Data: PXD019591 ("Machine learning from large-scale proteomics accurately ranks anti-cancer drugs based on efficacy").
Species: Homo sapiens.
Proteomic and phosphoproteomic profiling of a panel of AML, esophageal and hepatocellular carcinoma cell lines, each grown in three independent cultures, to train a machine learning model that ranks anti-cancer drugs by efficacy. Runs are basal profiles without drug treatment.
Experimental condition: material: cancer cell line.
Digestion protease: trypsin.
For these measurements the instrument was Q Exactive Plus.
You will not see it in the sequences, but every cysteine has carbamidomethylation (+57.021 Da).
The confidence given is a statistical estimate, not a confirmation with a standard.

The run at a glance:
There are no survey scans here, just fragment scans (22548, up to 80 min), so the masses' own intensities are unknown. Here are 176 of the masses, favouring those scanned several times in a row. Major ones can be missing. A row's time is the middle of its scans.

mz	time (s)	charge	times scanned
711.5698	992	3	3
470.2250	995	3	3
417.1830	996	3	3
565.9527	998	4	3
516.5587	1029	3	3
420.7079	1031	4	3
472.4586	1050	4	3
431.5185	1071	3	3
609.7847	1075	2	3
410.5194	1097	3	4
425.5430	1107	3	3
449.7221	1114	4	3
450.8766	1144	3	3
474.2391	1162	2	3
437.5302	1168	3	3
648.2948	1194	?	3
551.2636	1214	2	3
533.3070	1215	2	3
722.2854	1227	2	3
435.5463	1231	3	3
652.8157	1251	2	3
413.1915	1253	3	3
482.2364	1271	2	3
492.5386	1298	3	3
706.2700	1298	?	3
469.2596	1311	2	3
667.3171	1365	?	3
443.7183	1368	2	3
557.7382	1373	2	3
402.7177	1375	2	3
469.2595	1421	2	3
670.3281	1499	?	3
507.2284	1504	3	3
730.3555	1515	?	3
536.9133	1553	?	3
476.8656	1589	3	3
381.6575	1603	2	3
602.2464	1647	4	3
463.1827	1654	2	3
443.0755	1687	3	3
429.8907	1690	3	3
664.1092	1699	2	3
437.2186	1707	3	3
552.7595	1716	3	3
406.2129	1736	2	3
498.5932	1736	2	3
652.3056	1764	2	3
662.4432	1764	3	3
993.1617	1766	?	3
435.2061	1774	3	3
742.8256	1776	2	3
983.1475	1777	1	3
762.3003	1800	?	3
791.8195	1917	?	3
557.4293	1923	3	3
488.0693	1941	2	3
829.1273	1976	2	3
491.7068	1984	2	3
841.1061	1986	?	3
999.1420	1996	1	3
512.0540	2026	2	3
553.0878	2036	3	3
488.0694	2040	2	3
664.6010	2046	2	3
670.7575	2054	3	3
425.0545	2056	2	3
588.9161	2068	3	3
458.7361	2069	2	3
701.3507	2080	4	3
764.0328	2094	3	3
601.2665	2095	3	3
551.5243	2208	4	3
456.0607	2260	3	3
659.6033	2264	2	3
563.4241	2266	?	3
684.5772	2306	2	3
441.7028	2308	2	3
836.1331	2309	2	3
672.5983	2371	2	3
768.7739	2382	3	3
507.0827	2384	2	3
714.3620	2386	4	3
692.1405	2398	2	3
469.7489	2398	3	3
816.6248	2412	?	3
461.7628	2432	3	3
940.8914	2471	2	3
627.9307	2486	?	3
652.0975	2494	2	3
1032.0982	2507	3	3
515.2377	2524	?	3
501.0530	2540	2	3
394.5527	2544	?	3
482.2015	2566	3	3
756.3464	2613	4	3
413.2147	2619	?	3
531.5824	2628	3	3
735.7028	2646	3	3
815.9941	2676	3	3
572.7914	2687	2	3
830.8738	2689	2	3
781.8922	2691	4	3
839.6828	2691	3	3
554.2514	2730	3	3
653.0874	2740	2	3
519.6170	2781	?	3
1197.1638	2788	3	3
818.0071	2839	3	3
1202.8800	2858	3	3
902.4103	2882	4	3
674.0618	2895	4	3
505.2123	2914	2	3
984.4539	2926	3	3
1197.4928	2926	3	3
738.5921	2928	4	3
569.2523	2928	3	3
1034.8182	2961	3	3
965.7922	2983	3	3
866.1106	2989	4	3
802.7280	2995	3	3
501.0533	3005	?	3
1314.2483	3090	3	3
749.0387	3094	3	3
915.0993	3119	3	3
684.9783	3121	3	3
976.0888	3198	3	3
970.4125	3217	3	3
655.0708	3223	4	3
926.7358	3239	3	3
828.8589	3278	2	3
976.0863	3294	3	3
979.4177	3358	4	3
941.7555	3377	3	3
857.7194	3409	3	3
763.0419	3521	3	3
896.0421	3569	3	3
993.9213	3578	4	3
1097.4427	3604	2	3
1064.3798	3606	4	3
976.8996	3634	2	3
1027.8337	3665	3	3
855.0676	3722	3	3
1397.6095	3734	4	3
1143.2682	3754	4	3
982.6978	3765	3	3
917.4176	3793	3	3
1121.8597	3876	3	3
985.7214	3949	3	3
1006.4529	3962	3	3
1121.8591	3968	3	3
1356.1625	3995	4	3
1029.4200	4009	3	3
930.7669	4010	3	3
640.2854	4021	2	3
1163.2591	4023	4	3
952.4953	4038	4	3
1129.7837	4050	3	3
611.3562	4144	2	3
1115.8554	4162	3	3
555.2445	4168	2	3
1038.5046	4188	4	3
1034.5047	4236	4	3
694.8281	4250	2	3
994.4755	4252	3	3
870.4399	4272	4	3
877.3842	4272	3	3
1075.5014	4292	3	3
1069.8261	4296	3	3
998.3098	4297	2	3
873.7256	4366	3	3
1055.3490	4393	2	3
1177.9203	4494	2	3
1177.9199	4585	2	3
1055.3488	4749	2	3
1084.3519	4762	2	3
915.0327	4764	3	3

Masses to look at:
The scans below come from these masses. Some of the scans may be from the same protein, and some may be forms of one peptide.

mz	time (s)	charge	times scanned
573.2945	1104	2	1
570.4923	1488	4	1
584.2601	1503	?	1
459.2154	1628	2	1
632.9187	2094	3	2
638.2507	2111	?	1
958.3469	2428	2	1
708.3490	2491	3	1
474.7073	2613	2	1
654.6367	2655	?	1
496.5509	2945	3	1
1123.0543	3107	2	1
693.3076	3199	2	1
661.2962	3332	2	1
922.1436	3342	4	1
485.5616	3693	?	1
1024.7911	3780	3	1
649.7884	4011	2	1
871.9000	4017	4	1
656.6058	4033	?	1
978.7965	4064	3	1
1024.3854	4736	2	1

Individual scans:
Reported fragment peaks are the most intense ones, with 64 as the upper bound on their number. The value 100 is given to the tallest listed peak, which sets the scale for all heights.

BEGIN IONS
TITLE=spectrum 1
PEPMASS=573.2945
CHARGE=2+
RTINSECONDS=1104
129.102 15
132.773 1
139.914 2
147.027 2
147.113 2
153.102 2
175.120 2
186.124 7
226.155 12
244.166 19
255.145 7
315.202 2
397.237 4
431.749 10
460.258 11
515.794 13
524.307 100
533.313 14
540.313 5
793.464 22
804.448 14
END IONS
Call: KGS(+79.97)PRPQAPK (confidence 0.99)
Marked peaks: 147.113 -> y1, 244.166 -> y2, 315.202 -> y3, 540.313 -> y5, 793.464 -> y7, 397.237 -> y7++, 186.124 -> b2, 129.102 -> y1-H2O, 226.155 -> y2-H2O, 431.749 -> y8-H3PO4++, 460.258 -> y9-H3PO4++, 255.145 -> b3-H3PO4, 804.448 -> b8-H3PO4, 524.307 -> precursor-H3PO4++

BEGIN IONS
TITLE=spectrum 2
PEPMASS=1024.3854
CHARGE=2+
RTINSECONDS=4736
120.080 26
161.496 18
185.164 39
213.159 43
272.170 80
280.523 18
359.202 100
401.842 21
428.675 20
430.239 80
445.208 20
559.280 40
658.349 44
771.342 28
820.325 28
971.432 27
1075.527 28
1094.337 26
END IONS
Call: VLLGFS(+79.97)S(+79.97)DES(+79.97)DVEASPR (confidence 0.85); other (confidence 0.15)
Marked peaks: 272.170 -> y2, 359.202 -> y3, 430.239 -> y4, 559.280 -> y5, 658.349 -> y6, 213.159 -> b2, 971.432 -> y9-H3PO4, 185.164 -> a2, 120.080 -> imm F

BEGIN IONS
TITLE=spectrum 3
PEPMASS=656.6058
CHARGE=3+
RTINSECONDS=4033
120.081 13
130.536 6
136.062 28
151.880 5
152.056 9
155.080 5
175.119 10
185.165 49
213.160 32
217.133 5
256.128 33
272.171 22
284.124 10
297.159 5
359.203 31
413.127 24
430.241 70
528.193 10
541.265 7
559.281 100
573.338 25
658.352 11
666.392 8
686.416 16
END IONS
Call: VLLGFS(+79.97)SDES(+79.97)DVEASPR (confidence 0.40); VLLGFSS(+79.97)DES(+79.97)DVEASPR (confidence 0.35); VLLGFS(+79.97)S(+79.97)DESDVEASPR (confidence 0.10)
Marked peaks for the leading candidate: 175.119 -> y1, 272.171 -> y2, 359.203 -> y3, 430.241 -> y4, 559.281 -> y5, 658.352 -> y6, 213.160 -> b2, 185.165 -> a2, 256.128 -> ASP internal, 120.081 -> imm F

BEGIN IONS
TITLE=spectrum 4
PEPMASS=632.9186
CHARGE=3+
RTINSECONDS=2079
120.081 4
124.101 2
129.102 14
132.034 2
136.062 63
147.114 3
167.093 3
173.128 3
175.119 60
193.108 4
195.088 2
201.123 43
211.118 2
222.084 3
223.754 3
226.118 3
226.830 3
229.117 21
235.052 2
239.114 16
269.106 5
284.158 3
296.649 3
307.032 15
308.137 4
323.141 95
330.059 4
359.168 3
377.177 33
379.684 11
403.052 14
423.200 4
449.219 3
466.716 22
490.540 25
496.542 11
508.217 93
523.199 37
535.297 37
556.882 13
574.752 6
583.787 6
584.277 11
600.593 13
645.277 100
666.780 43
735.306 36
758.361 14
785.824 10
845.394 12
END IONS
Call: DLTHS(+79.97)DSESSLHMSDR (confidence 0.95)
Marked peaks: 175.119 -> y1, 377.177 -> y3, 508.217 -> y4, 645.277 -> y5, 323.141 -> y5++, 758.361 -> y6, 379.684 -> y6++, 845.394 -> y7, 423.200 -> y7++, 466.716 -> y8++, 574.752 -> y10++, 523.199 -> y13+++, 556.882 -> y14+++, 229.117 -> b2, 359.168 -> y3-H2O, 666.780 -> y12-H3PO4++, 735.306 -> y13-H3PO4++, 785.824 -> y14-H3PO4++, 201.123 -> a2, 211.118 -> TH-CO internal, 239.114 -> TH internal, 269.106 -> HM internal

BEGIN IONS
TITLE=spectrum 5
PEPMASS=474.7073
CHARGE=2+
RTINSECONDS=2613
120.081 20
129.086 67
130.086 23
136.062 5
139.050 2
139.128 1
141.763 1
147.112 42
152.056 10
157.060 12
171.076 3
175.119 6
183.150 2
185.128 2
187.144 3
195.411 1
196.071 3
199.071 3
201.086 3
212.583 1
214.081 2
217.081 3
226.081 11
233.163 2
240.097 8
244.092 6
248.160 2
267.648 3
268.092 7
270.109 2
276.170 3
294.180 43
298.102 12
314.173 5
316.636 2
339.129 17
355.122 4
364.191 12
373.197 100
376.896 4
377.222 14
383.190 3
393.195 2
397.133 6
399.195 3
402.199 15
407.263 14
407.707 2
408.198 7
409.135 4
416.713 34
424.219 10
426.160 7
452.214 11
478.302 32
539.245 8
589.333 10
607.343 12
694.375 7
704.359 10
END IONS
Call: SS(+79.97)SEALFK (confidence 0.70); S(+79.97)SSEALFK (confidence 0.30)
Marked peaks for the leading candidate: 147.112 -> y1, 294.180 -> y2, 407.263 -> y3, 478.302 -> y4, 607.343 -> y5, 694.375 -> y6, 130.086 -> y1-NH3, 276.170 -> y2-H2O, 589.333 -> y5-H2O, 157.060 -> b2-H3PO4, 244.092 -> b3-H3PO4, 120.081 -> imm F

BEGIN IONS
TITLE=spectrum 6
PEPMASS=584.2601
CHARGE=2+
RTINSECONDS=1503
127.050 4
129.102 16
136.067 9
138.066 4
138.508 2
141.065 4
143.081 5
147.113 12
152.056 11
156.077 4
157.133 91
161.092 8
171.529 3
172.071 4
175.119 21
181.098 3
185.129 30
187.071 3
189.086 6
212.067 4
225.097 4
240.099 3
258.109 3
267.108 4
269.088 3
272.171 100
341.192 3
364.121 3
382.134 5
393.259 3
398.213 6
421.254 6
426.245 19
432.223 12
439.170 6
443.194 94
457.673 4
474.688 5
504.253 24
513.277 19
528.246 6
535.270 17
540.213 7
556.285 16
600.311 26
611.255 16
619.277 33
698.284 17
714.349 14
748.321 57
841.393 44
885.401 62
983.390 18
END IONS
Call: AIGNNSATS(+79.97)PR (confidence 0.99)
Marked peaks: 175.119 -> y1, 272.171 -> y2, 439.170 -> y3, 540.213 -> y4, 611.255 -> y5, 698.284 -> y6, 983.390 -> y9, 185.129 -> b2, 341.192 -> y3-H3PO4, 513.277 -> y5-H3PO4, 600.311 -> y6-H3PO4, 714.349 -> y7-H3PO4, 157.133 -> a2, 535.270 -> precursor-H3PO4++, 172.071 -> GN internal
Probably co-isolated: LGIHEDSQNR, charge 2, m/z 584.79; its peaks: 421.254 -> b4, 504.253 -> y4, 619.277 -> y5, 748.321 -> y6

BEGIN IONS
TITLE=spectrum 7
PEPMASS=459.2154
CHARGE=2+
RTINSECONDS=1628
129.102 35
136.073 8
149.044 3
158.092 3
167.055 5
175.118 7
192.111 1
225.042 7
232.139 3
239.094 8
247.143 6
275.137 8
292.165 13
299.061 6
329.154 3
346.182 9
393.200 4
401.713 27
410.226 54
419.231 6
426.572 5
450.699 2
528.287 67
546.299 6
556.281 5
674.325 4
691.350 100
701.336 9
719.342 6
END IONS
Call: KYS(+79.97)LNGR (confidence 0.99)
Marked peaks: 175.118 -> y1, 232.139 -> y2, 346.182 -> y3, 292.165 -> b2, 158.092 -> y1-NH3, 329.154 -> y3-NH3, 528.287 -> y5-H3PO4, 691.350 -> y6-H3PO4, 275.137 -> b2-NH3, 410.226 -> precursor-H3PO4++, 450.699 -> precursor-NH3++, 136.073 -> imm Y

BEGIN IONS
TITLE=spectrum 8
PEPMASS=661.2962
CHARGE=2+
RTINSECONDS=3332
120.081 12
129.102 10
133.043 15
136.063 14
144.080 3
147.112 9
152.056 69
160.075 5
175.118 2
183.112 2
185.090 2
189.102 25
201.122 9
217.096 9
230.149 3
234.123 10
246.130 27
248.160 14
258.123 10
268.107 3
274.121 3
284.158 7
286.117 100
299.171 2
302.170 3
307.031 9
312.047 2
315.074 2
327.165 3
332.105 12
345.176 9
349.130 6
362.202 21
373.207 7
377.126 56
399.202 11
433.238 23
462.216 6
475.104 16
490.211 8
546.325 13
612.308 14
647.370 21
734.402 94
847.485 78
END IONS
Call: S(+79.97)FCISTLANTK (confidence 0.99)
Marked peaks: 147.112 -> y1, 248.160 -> y2, 362.202 -> y3, 433.238 -> y4, 546.325 -> y5, 647.370 -> y6, 734.402 -> y7, 847.485 -> y8, 315.074 -> b2, 475.104 -> b3, 129.102 -> y1-H2O, 230.149 -> y2-H2O, 345.176 -> y3-NH3, 217.096 -> b2-H3PO4, 377.126 -> b3-H3PO4, 490.211 -> b4-H3PO4, 612.308 -> precursor-H3PO4++, 183.112 -> IS-H2O internal, 201.122 -> IS internal, 274.121 -> CI internal, 284.158 -> IST-H2O internal, 299.171 -> LAN internal, 302.170 -> IST internal, 373.207 -> STLA internal, 120.081 -> imm F, 133.043 -> imm C(cam)

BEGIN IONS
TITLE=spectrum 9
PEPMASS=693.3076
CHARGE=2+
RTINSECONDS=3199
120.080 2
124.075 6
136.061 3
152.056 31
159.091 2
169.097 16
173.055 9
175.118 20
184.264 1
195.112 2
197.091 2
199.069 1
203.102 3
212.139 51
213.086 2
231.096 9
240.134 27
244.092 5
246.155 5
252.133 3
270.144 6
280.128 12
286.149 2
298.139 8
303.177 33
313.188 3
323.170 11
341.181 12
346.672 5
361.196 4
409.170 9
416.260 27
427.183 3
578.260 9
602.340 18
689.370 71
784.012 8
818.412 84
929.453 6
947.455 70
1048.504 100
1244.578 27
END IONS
Call: AS(+79.97)VTEESWLGAR (confidence 0.99)
Marked peaks: 175.118 -> y1, 246.155 -> y2, 303.177 -> y3, 416.260 -> y4, 602.340 -> y5, 689.370 -> y6, 818.412 -> y7, 947.455 -> y8, 1048.504 -> y9, 286.149 -> y3-NH3, 929.453 -> y8-H2O, 240.134 -> b3-H3PO4, 341.181 -> b4-H3PO4, 203.102 -> TE-CO internal, 213.086 -> TE-H2O internal, 231.096 -> TE internal, 159.091 -> imm W

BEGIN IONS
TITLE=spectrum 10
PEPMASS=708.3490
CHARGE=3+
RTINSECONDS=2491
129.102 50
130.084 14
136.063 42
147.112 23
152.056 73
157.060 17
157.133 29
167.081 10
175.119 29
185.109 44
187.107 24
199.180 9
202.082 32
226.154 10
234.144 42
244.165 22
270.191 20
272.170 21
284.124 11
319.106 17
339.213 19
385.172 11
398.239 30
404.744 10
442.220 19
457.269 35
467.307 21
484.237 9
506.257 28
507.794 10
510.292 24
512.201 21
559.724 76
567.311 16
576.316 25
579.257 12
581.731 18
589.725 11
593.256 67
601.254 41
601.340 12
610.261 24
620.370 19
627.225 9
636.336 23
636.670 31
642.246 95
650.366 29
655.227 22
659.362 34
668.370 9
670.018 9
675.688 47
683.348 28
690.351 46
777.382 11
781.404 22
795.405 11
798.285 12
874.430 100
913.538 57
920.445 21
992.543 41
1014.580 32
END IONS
Call: RLS(+79.97)KPPFQTNPSPEMVSK (confidence 0.98)
Marked peaks: 147.112 -> y1, 234.144 -> y2, 690.351 -> y6, 777.382 -> y7, 874.430 -> y8, 270.191 -> b2, 129.102 -> y1-H2O, 130.084 -> y1-NH3, 339.213 -> b3-H3PO4, 467.307 -> b4-H3PO4, 404.744 -> b7-H3PO4++, 576.316 -> b10-H3PO4++, 781.404 -> b14-H3PO4++, 675.688 -> precursor-H3PO4+++

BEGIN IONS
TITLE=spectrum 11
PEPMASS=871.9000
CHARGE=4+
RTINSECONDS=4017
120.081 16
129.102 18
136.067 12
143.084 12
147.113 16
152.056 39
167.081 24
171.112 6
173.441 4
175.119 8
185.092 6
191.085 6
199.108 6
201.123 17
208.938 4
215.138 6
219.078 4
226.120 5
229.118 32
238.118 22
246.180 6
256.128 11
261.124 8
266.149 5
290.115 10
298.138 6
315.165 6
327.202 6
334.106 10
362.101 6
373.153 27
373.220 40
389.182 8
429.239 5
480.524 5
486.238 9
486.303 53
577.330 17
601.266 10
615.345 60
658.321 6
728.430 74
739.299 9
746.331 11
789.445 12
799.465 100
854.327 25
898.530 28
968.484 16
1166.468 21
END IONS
Call: SHDDGNIDLES(+79.97)DSFLKFDSEPSAVALELPTR (confidence 0.40); SHDDGNIDLESDS(+79.97)FLKFDSEPSAVALELPTR (confidence 0.30); SHDDGNIDLESDSFLKFDS(+79.97)EPSAVALELPTR (confidence 0.15)
Marked peaks for the leading candidate: 175.119 -> y1, 373.220 -> y3, 486.303 -> y4, 615.345 -> y5, 728.430 -> y6, 799.465 -> y7, 898.530 -> y8, 577.330 -> y11++, 739.299 -> b7, 854.327 -> b8, 1166.468 -> b20++, 167.081 -> PS-H2O internal, 171.112 -> AV internal, 185.092 -> PS internal, 199.108 -> PT internal, 201.123 -> ID-CO internal, 229.118 -> ID internal, 238.118 -> PSA-H2O internal, 256.128 -> PSA internal, 120.081 -> imm F

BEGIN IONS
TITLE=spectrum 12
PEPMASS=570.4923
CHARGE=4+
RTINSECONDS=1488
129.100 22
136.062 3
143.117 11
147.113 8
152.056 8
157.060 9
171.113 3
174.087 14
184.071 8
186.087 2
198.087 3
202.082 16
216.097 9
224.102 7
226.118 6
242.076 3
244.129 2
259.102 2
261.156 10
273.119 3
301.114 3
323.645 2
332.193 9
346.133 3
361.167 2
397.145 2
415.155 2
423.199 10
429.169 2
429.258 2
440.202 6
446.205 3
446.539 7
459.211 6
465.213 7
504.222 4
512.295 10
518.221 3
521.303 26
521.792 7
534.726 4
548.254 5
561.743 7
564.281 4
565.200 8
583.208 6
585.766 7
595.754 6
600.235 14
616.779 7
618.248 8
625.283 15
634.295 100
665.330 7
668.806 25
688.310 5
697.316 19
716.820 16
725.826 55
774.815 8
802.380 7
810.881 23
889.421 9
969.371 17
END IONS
Call: NSGSSQGLGGS(+79.97)PGSHSHTTMANK (confidence 0.95)
Marked peaks: 147.113 -> y1, 261.156 -> y2, 332.193 -> y3, 564.281 -> y5, 665.330 -> y6, 802.380 -> y7, 889.421 -> y8, 585.766 -> y11++, 634.295 -> y12++, 423.199 -> y12+++, 774.815 -> y15++, 202.082 -> b2, 259.102 -> b3, 346.133 -> b4, 618.248 -> b7, 129.100 -> y1-H2O, 244.129 -> y2-NH3, 446.205 -> y4-NH3, 548.254 -> y10-H2O++, 625.283 -> y12-H2O++, 668.806 -> y13-H3PO4++, 697.316 -> y14-H3PO4++, 725.826 -> y15-H3PO4++, 810.881 -> y17-H3PO4++, 184.071 -> b2-H2O, 242.076 -> b3-NH3, 415.155 -> b5-H2O, 600.235 -> b7-H2O, 174.087 -> a2, 143.117 -> GL-CO internal, 171.113 -> GL internal, 186.087 -> QG internal, 198.087 -> SQ-H2O internal, 216.097 -> SQ internal, 273.119 -> SQG internal

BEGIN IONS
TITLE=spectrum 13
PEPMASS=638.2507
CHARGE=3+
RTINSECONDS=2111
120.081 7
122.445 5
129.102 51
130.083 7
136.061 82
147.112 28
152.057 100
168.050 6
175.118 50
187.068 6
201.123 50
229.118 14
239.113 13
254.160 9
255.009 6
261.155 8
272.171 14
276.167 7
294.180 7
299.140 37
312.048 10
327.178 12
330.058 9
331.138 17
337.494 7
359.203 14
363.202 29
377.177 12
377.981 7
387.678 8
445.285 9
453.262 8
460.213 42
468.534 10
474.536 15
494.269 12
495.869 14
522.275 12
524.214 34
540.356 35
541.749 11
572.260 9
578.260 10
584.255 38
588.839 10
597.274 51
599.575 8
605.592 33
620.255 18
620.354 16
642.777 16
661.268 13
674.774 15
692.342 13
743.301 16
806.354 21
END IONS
Call: DLTHSDSES(+79.97)SLHM(+15.99)SDR (confidence 0.35); DLTHS(+79.97)DSESSLHM(+15.99)SDR (confidence 0.25); DLTHSDSESS(+79.97)LHM(+15.99)SDR (confidence 0.20); DLTHSDS(+79.97)ESSLHM(+15.99)SDR (confidence 0.15)
Marked peaks for the leading candidate: 175.118 -> y1, 377.177 -> y3, 524.214 -> y4, 661.268 -> y5, 331.138 -> y5++, 387.678 -> y6++, 229.118 -> b2, 460.213 -> y4-CH4SO, 597.274 -> y5-CH4SO, 299.140 -> y5-CH4SO++, 674.774 -> y12-H3PO4++, 743.301 -> y13-H3PO4++, 201.123 -> a2, 605.592 -> precursor-H3PO4+++

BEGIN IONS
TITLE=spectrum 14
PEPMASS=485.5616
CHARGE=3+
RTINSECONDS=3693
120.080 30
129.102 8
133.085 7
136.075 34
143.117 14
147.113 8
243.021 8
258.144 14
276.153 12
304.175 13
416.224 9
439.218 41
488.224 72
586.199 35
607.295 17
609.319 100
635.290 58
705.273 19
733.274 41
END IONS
Call: RFS(+79.97)DFLGLYEK (confidence 0.99)
Marked peaks: 147.113 -> y1, 276.153 -> y2, 439.218 -> y3, 609.319 -> y5, 304.175 -> b2, 586.199 -> b4, 733.274 -> b5, 129.102 -> y1-H2O, 258.144 -> y2-H2O, 488.224 -> b4-H3PO4, 635.290 -> b5-H3PO4, 705.273 -> a5, 120.080 -> imm F, 136.075 -> imm Y

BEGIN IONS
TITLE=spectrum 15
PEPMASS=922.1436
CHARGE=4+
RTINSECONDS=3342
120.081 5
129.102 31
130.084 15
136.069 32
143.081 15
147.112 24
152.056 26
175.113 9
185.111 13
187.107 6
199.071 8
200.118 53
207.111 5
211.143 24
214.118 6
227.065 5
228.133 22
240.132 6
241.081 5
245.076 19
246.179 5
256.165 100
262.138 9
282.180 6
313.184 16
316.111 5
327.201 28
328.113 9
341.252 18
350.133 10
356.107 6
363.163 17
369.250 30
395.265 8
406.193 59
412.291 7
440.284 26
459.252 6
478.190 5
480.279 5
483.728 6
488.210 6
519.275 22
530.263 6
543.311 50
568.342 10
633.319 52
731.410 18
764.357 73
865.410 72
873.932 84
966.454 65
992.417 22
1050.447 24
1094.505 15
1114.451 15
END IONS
Call: AALLAQYADVTDEEDEADEKDDS(+79.97)GATTM(+15.99)NIGSDK selected as M+1 (confidence 0.25); AALLAQYADVTDEEDEADEKDDSGAT(+79.97)TM(+15.99)NIGSDK selected as M+1 (confidence 0.25); AALLAQYADVT(+79.97)DEEDEADEKDDSGATTM(+15.99)NIGSDK selected as M+1 (confidence 0.20); AALLAQYADVTDEEDEADEKDDSGATT(+79.97)M(+15.99)NIGSDK selected as M+1 (confidence 0.10); other (confidence 0.20)
Marked peaks for the leading candidate: 147.112 -> y1, 262.138 -> y2, 406.193 -> y4, 519.275 -> y5, 633.319 -> y6, 143.081 -> b2, 256.165 -> b3, 369.250 -> b4, 440.284 -> b5, 568.342 -> b6, 731.410 -> b7, 129.102 -> y1-H2O, 130.084 -> y1-NH3, 341.252 -> a4, 412.291 -> a5, 313.184 -> LAQ internal, 316.111 -> DEA internal, 350.133 -> YAD internal, 363.163 -> AQY internal, 478.190 -> QYAD internal

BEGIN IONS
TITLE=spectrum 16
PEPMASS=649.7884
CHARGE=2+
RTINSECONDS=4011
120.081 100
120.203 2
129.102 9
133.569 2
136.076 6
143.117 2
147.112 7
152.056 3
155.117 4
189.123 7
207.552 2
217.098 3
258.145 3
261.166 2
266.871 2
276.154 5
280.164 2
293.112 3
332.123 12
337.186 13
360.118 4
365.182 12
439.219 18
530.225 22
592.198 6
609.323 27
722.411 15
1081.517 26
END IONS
Compared with scan 14, this peptide measures about 156.10 Da lighter. Shared peaks include scan 14's y1, y2, y3 and y5.
Call: FS(+79.97)DFLGLYEK (confidence 0.99)
Marked peaks: 147.112 -> y1, 276.154 -> y2, 439.219 -> y3, 609.323 -> y5, 722.411 -> y6, 129.102 -> y1-H2O, 258.145 -> y2-H2O, 217.098 -> b2-H3PO4, 332.123 -> b3-H3PO4, 293.112 -> YE internal, 120.081 -> imm F, 136.076 -> imm Y

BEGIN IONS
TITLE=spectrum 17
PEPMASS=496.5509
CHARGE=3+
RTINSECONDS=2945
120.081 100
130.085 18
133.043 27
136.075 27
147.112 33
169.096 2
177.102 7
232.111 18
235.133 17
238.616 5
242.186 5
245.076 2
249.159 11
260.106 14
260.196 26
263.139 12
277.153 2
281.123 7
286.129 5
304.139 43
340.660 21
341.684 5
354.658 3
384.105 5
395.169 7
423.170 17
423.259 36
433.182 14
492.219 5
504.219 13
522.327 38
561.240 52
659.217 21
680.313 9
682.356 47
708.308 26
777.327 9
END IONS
Call: S(+79.97)PHEAGFCVYLK (confidence 0.99)
Marked peaks: 147.112 -> y1, 260.196 -> y2, 423.259 -> y3, 522.327 -> y4, 682.356 -> y5, 341.684 -> y5++, 659.217 -> b6, 130.085 -> y1-NH3, 242.186 -> y2-H2O, 304.139 -> b3-H3PO4, 384.105 -> b3-H2O, 433.182 -> b4-H3PO4, 504.219 -> b5-H3PO4, 561.240 -> b6-H3PO4, 281.123 -> b6-H3PO4++, 708.308 -> b7-H3PO4, 354.658 -> b7-H3PO4++, 232.111 -> CV-CO internal, 249.159 -> YL-CO internal, 260.106 -> CV internal, 263.139 -> VY internal, 277.153 -> YL internal, 395.169 -> HEAG internal, 423.170 -> CVY internal, 492.219 -> PHEAG internal, 120.081 -> imm F, 133.043 -> imm C(cam), 136.075 -> imm Y

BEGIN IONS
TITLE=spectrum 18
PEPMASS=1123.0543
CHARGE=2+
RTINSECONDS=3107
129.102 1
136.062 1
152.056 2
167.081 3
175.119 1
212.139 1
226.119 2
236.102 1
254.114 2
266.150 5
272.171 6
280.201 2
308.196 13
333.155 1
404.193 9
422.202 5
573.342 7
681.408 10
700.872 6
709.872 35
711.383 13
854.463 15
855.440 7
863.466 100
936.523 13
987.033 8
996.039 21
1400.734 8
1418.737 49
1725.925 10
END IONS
Call: SS(+79.97)PPAPPLPPGSGSPGTPQALPR (confidence 0.65); S(+79.97)SPPAPPLPPGSGSPGTPQALPR (confidence 0.25)
Marked peaks for the leading candidate: 175.119 -> y1, 272.171 -> y2, 681.408 -> y6, 936.523 -> y9, 1418.737 -> y15, 709.872 -> y15++, 1725.925 -> y18, 863.466 -> y18++, 996.039 -> y21++, 1400.734 -> y15-H2O, 700.872 -> y15-H2O++, 854.463 -> y18-H2O++, 987.033 -> y21-H2O++, 254.114 -> b3-H3PO4, 422.202 -> b5-H3PO4, 226.119 -> PQ internal, 266.150 -> PPA internal, 308.196 -> PPL internal, 573.342 -> PPAPPL internal

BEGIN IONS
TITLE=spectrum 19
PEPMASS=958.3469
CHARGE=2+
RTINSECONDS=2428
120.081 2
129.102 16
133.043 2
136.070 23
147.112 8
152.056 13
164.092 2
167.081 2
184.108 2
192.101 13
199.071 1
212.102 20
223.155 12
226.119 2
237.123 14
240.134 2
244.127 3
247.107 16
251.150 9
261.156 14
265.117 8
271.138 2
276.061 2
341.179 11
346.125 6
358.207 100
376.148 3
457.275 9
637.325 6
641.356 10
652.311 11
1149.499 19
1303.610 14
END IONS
Call: YTEDCFS(+79.97)DSNCVPNK (confidence 0.45); YTEDCFSDS(+79.97)NCVPNK (confidence 0.40)
Marked peaks for the leading candidate: 147.112 -> y1, 261.156 -> y2, 358.207 -> y3, 457.275 -> y4, 265.117 -> b2, 129.102 -> y1-H2O, 244.127 -> y2-NH3, 341.179 -> y3-NH3, 1149.499 -> y10-H3PO4, 247.107 -> b2-H2O, 376.148 -> b3-H2O, 237.123 -> a2, 184.108 -> PN-CO internal, 212.102 -> PN internal, 276.061 -> DC internal, 346.125 -> TED internal, 120.081 -> imm F, 133.043 -> imm C(cam)

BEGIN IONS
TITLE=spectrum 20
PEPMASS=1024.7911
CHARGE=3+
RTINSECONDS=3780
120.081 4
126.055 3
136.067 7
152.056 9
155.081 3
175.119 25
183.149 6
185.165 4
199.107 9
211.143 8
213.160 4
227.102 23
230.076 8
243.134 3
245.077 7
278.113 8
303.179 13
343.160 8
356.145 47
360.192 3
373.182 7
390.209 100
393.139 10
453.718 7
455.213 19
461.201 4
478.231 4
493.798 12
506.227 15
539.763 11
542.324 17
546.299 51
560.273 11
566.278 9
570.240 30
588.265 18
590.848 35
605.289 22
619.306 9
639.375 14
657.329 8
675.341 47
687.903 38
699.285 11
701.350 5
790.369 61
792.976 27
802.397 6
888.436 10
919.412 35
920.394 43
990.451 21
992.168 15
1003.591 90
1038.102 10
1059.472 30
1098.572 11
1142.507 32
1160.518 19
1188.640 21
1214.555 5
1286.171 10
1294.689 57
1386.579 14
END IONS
Call: VLDNYLTSPLPEEVDETS(+79.97)AEDEGVSQR (confidence 0.85); other (confidence 0.15)
Marked peaks: 175.119 -> y1, 303.179 -> y2, 390.209 -> y3, 546.299 -> y5, 675.341 -> y6, 790.369 -> y7, 919.412 -> y8, 990.451 -> y9, 213.160 -> b2, 605.289 -> b5, 373.182 -> y3-NH3, 657.329 -> y6-H2O, 1059.472 -> y10-H3PO4, 1160.518 -> y11-H3PO4, 588.265 -> b5-NH3, 701.350 -> b6-NH3, 802.397 -> b7-NH3, 1098.572 -> b10-H2O, 185.165 -> a2, 183.149 -> PL-CO internal, 199.107 -> PE-CO internal, 211.143 -> PL internal, 227.102 -> PE internal, 230.076 -> DN internal, 245.077 -> DE internal, 278.113 -> NY internal, 343.160 -> LDN internal, 356.145 -> PEE internal, 393.139 -> DNY internal, 455.213 -> PEEV internal, 506.227 -> LDNY internal, 566.278 -> PLPEE internal, 570.240 -> PEEVD internal, 699.285 -> PEEVDE internal

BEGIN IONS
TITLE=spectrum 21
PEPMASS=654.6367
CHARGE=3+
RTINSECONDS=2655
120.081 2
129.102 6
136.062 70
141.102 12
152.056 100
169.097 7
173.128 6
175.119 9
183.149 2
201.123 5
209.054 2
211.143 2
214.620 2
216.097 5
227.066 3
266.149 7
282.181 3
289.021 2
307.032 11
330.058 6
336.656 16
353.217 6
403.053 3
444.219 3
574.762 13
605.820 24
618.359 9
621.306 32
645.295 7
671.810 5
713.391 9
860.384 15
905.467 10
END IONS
Call: APPAPLAASEVTNSNS(+79.97)AER (confidence 0.70); APPAPLAASEVTNS(+79.97)NSAER (confidence 0.15)
Marked peaks for the leading candidate: 175.119 -> y1, 169.097 -> b2, 266.149 -> b3, 618.359 -> b7, 905.467 -> b10, 444.219 -> y4-H3PO4, 645.295 -> y6-H3PO4, 860.384 -> y8-H3PO4, 141.102 -> a2

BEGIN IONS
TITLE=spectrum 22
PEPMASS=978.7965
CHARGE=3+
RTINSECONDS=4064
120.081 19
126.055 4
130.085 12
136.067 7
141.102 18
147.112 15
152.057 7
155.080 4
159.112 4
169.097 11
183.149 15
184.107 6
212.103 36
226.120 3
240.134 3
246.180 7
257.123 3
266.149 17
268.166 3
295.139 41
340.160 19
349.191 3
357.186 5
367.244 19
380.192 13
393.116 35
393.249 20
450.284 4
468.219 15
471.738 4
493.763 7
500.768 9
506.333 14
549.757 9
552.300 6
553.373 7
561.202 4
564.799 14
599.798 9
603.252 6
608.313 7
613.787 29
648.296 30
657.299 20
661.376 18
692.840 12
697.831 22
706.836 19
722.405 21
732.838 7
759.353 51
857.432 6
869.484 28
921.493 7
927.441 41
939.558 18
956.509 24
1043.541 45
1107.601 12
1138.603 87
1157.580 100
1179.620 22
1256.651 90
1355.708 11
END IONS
Call: S(+79.97)VPNT(+79.97)PLRPNQQSVVNSSFSELFVK (confidence 0.99)
Marked peaks: 147.112 -> y1, 246.180 -> y2, 393.249 -> y3, 506.333 -> y4, 722.405 -> y6, 869.484 -> y7, 956.509 -> y8, 1043.541 -> y9, 1157.580 -> y10, 1256.651 -> y11, 1355.708 -> y12, 1138.603 -> y20++, 130.085 -> y1-NH3, 169.097 -> b2-H3PO4, 266.149 -> b3-H3PO4, 380.192 -> b4-H3PO4, 561.202 -> b5-H3PO4, 927.441 -> b8-H3PO4, 697.831 -> b12-H3PO4++, 184.107 -> PN-CO internal, 212.103 -> PN internal, 257.123 -> QQ internal, 340.160 -> PNQ internal, 367.244 -> PLR internal, 393.116 -> PNT(+79.97) internal, 468.219 -> PNQQ internal, 603.252 -> PNT(+79.97)PL internal, 759.353 -> PNT(+79.97)PLR internal, 120.081 -> imm F

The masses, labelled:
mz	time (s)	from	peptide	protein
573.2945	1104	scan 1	KGS(+79.97)PRPQAPK	NOLC1
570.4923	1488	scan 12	NSGSSQGLGGS(+79.97)PGSHSHTTMANK	SH3BP1 (or a close relative)
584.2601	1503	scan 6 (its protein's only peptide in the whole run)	AIGNNSATS(+79.97)PR	TAB2 (rests on one peptide)
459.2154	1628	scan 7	KYS(+79.97)LNGR	NFATC1
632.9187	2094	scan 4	DLTHS(+79.97)DSESSLHMSDR	STIM1
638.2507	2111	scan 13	DLTHSDSES(+79.97)SLHM(+15.99)SDR (site uncertain)	STIM1
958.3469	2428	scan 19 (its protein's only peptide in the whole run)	YTEDCFS(+79.97)DSNCVPNK (site uncertain)	ZNF644 (rests on one peptide)
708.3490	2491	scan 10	RLS(+79.97)KPPFQTNPSPEMVSK	ARID4B
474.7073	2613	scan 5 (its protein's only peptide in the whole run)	SS(+79.97)SEALFK (site uncertain)	MLLT3 (rests on one peptide)
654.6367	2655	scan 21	APPAPLAASEVTNSNS(+79.97)AER (site uncertain)	LEMD3
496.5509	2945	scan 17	S(+79.97)PHEAGFCVYLK	RBM12
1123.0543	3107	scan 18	SS(+79.97)PPAPPLPPGSGSPGTPQALPR (site uncertain)	SH3BP1
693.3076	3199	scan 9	AS(+79.97)VTEESWLGAR	NFATC1
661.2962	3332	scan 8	S(+79.97)FCISTLANTK	CDCA2
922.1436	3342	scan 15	AALLAQYADVTDEEDEADEKDDS(+79.97)GATTM(+15.99)NIGSDK selected as M+1 (site uncertain)	CCDC43
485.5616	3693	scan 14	RFS(+79.97)DFLGLYEK	SNX1
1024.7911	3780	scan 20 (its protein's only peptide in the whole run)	VLDNYLTSPLPEEVDETS(+79.97)AEDEGVSQR	CLIC1 (rests on one peptide)
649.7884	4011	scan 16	FS(+79.97)DFLGLYEK	SNX1
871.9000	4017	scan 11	SHDDGNIDLES(+79.97)DSFLKFDSEPSAVALELPTR (site uncertain)	SON
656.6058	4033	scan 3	VLLGFS(+79.97)SDES(+79.97)DVEASPR (site uncertain)	LEMD3
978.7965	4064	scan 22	S(+79.97)VPNT(+79.97)PLRPNQQSVVNSSFSELFVK	TRIP11
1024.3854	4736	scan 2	VLLGFS(+79.97)S(+79.97)DES(+79.97)DVEASPR	LEMD3

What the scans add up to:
- Scans 2, 3 and 21: 2 peptides of Inner nuclear membrane protein Man1 (LEMD3, Q9Y2U8). These scans cover residues 135-151 and 172-190 of its 911 residues.
- Scans 7 and 9: 2 peptides of Nuclear factor of activated T-cells, cytoplasmic 1 (NFATC1, O95644). These scans cover residues 244-255 and 267-273 of its 943 residues.
- Scans 12 and 18: 2 peptides of SH3 domain-binding protein 1 (SH3BP1, Q9Y3L3). These scans cover residues 165-187 and 585-607 of its 701 residues. 1 of the peptides could also come from a close relative.
- Scans 14 and 16: 2 peptides of Sorting nexin-1 (SNX1, Q13596). These scans cover residues 186-196 of its 522 residues.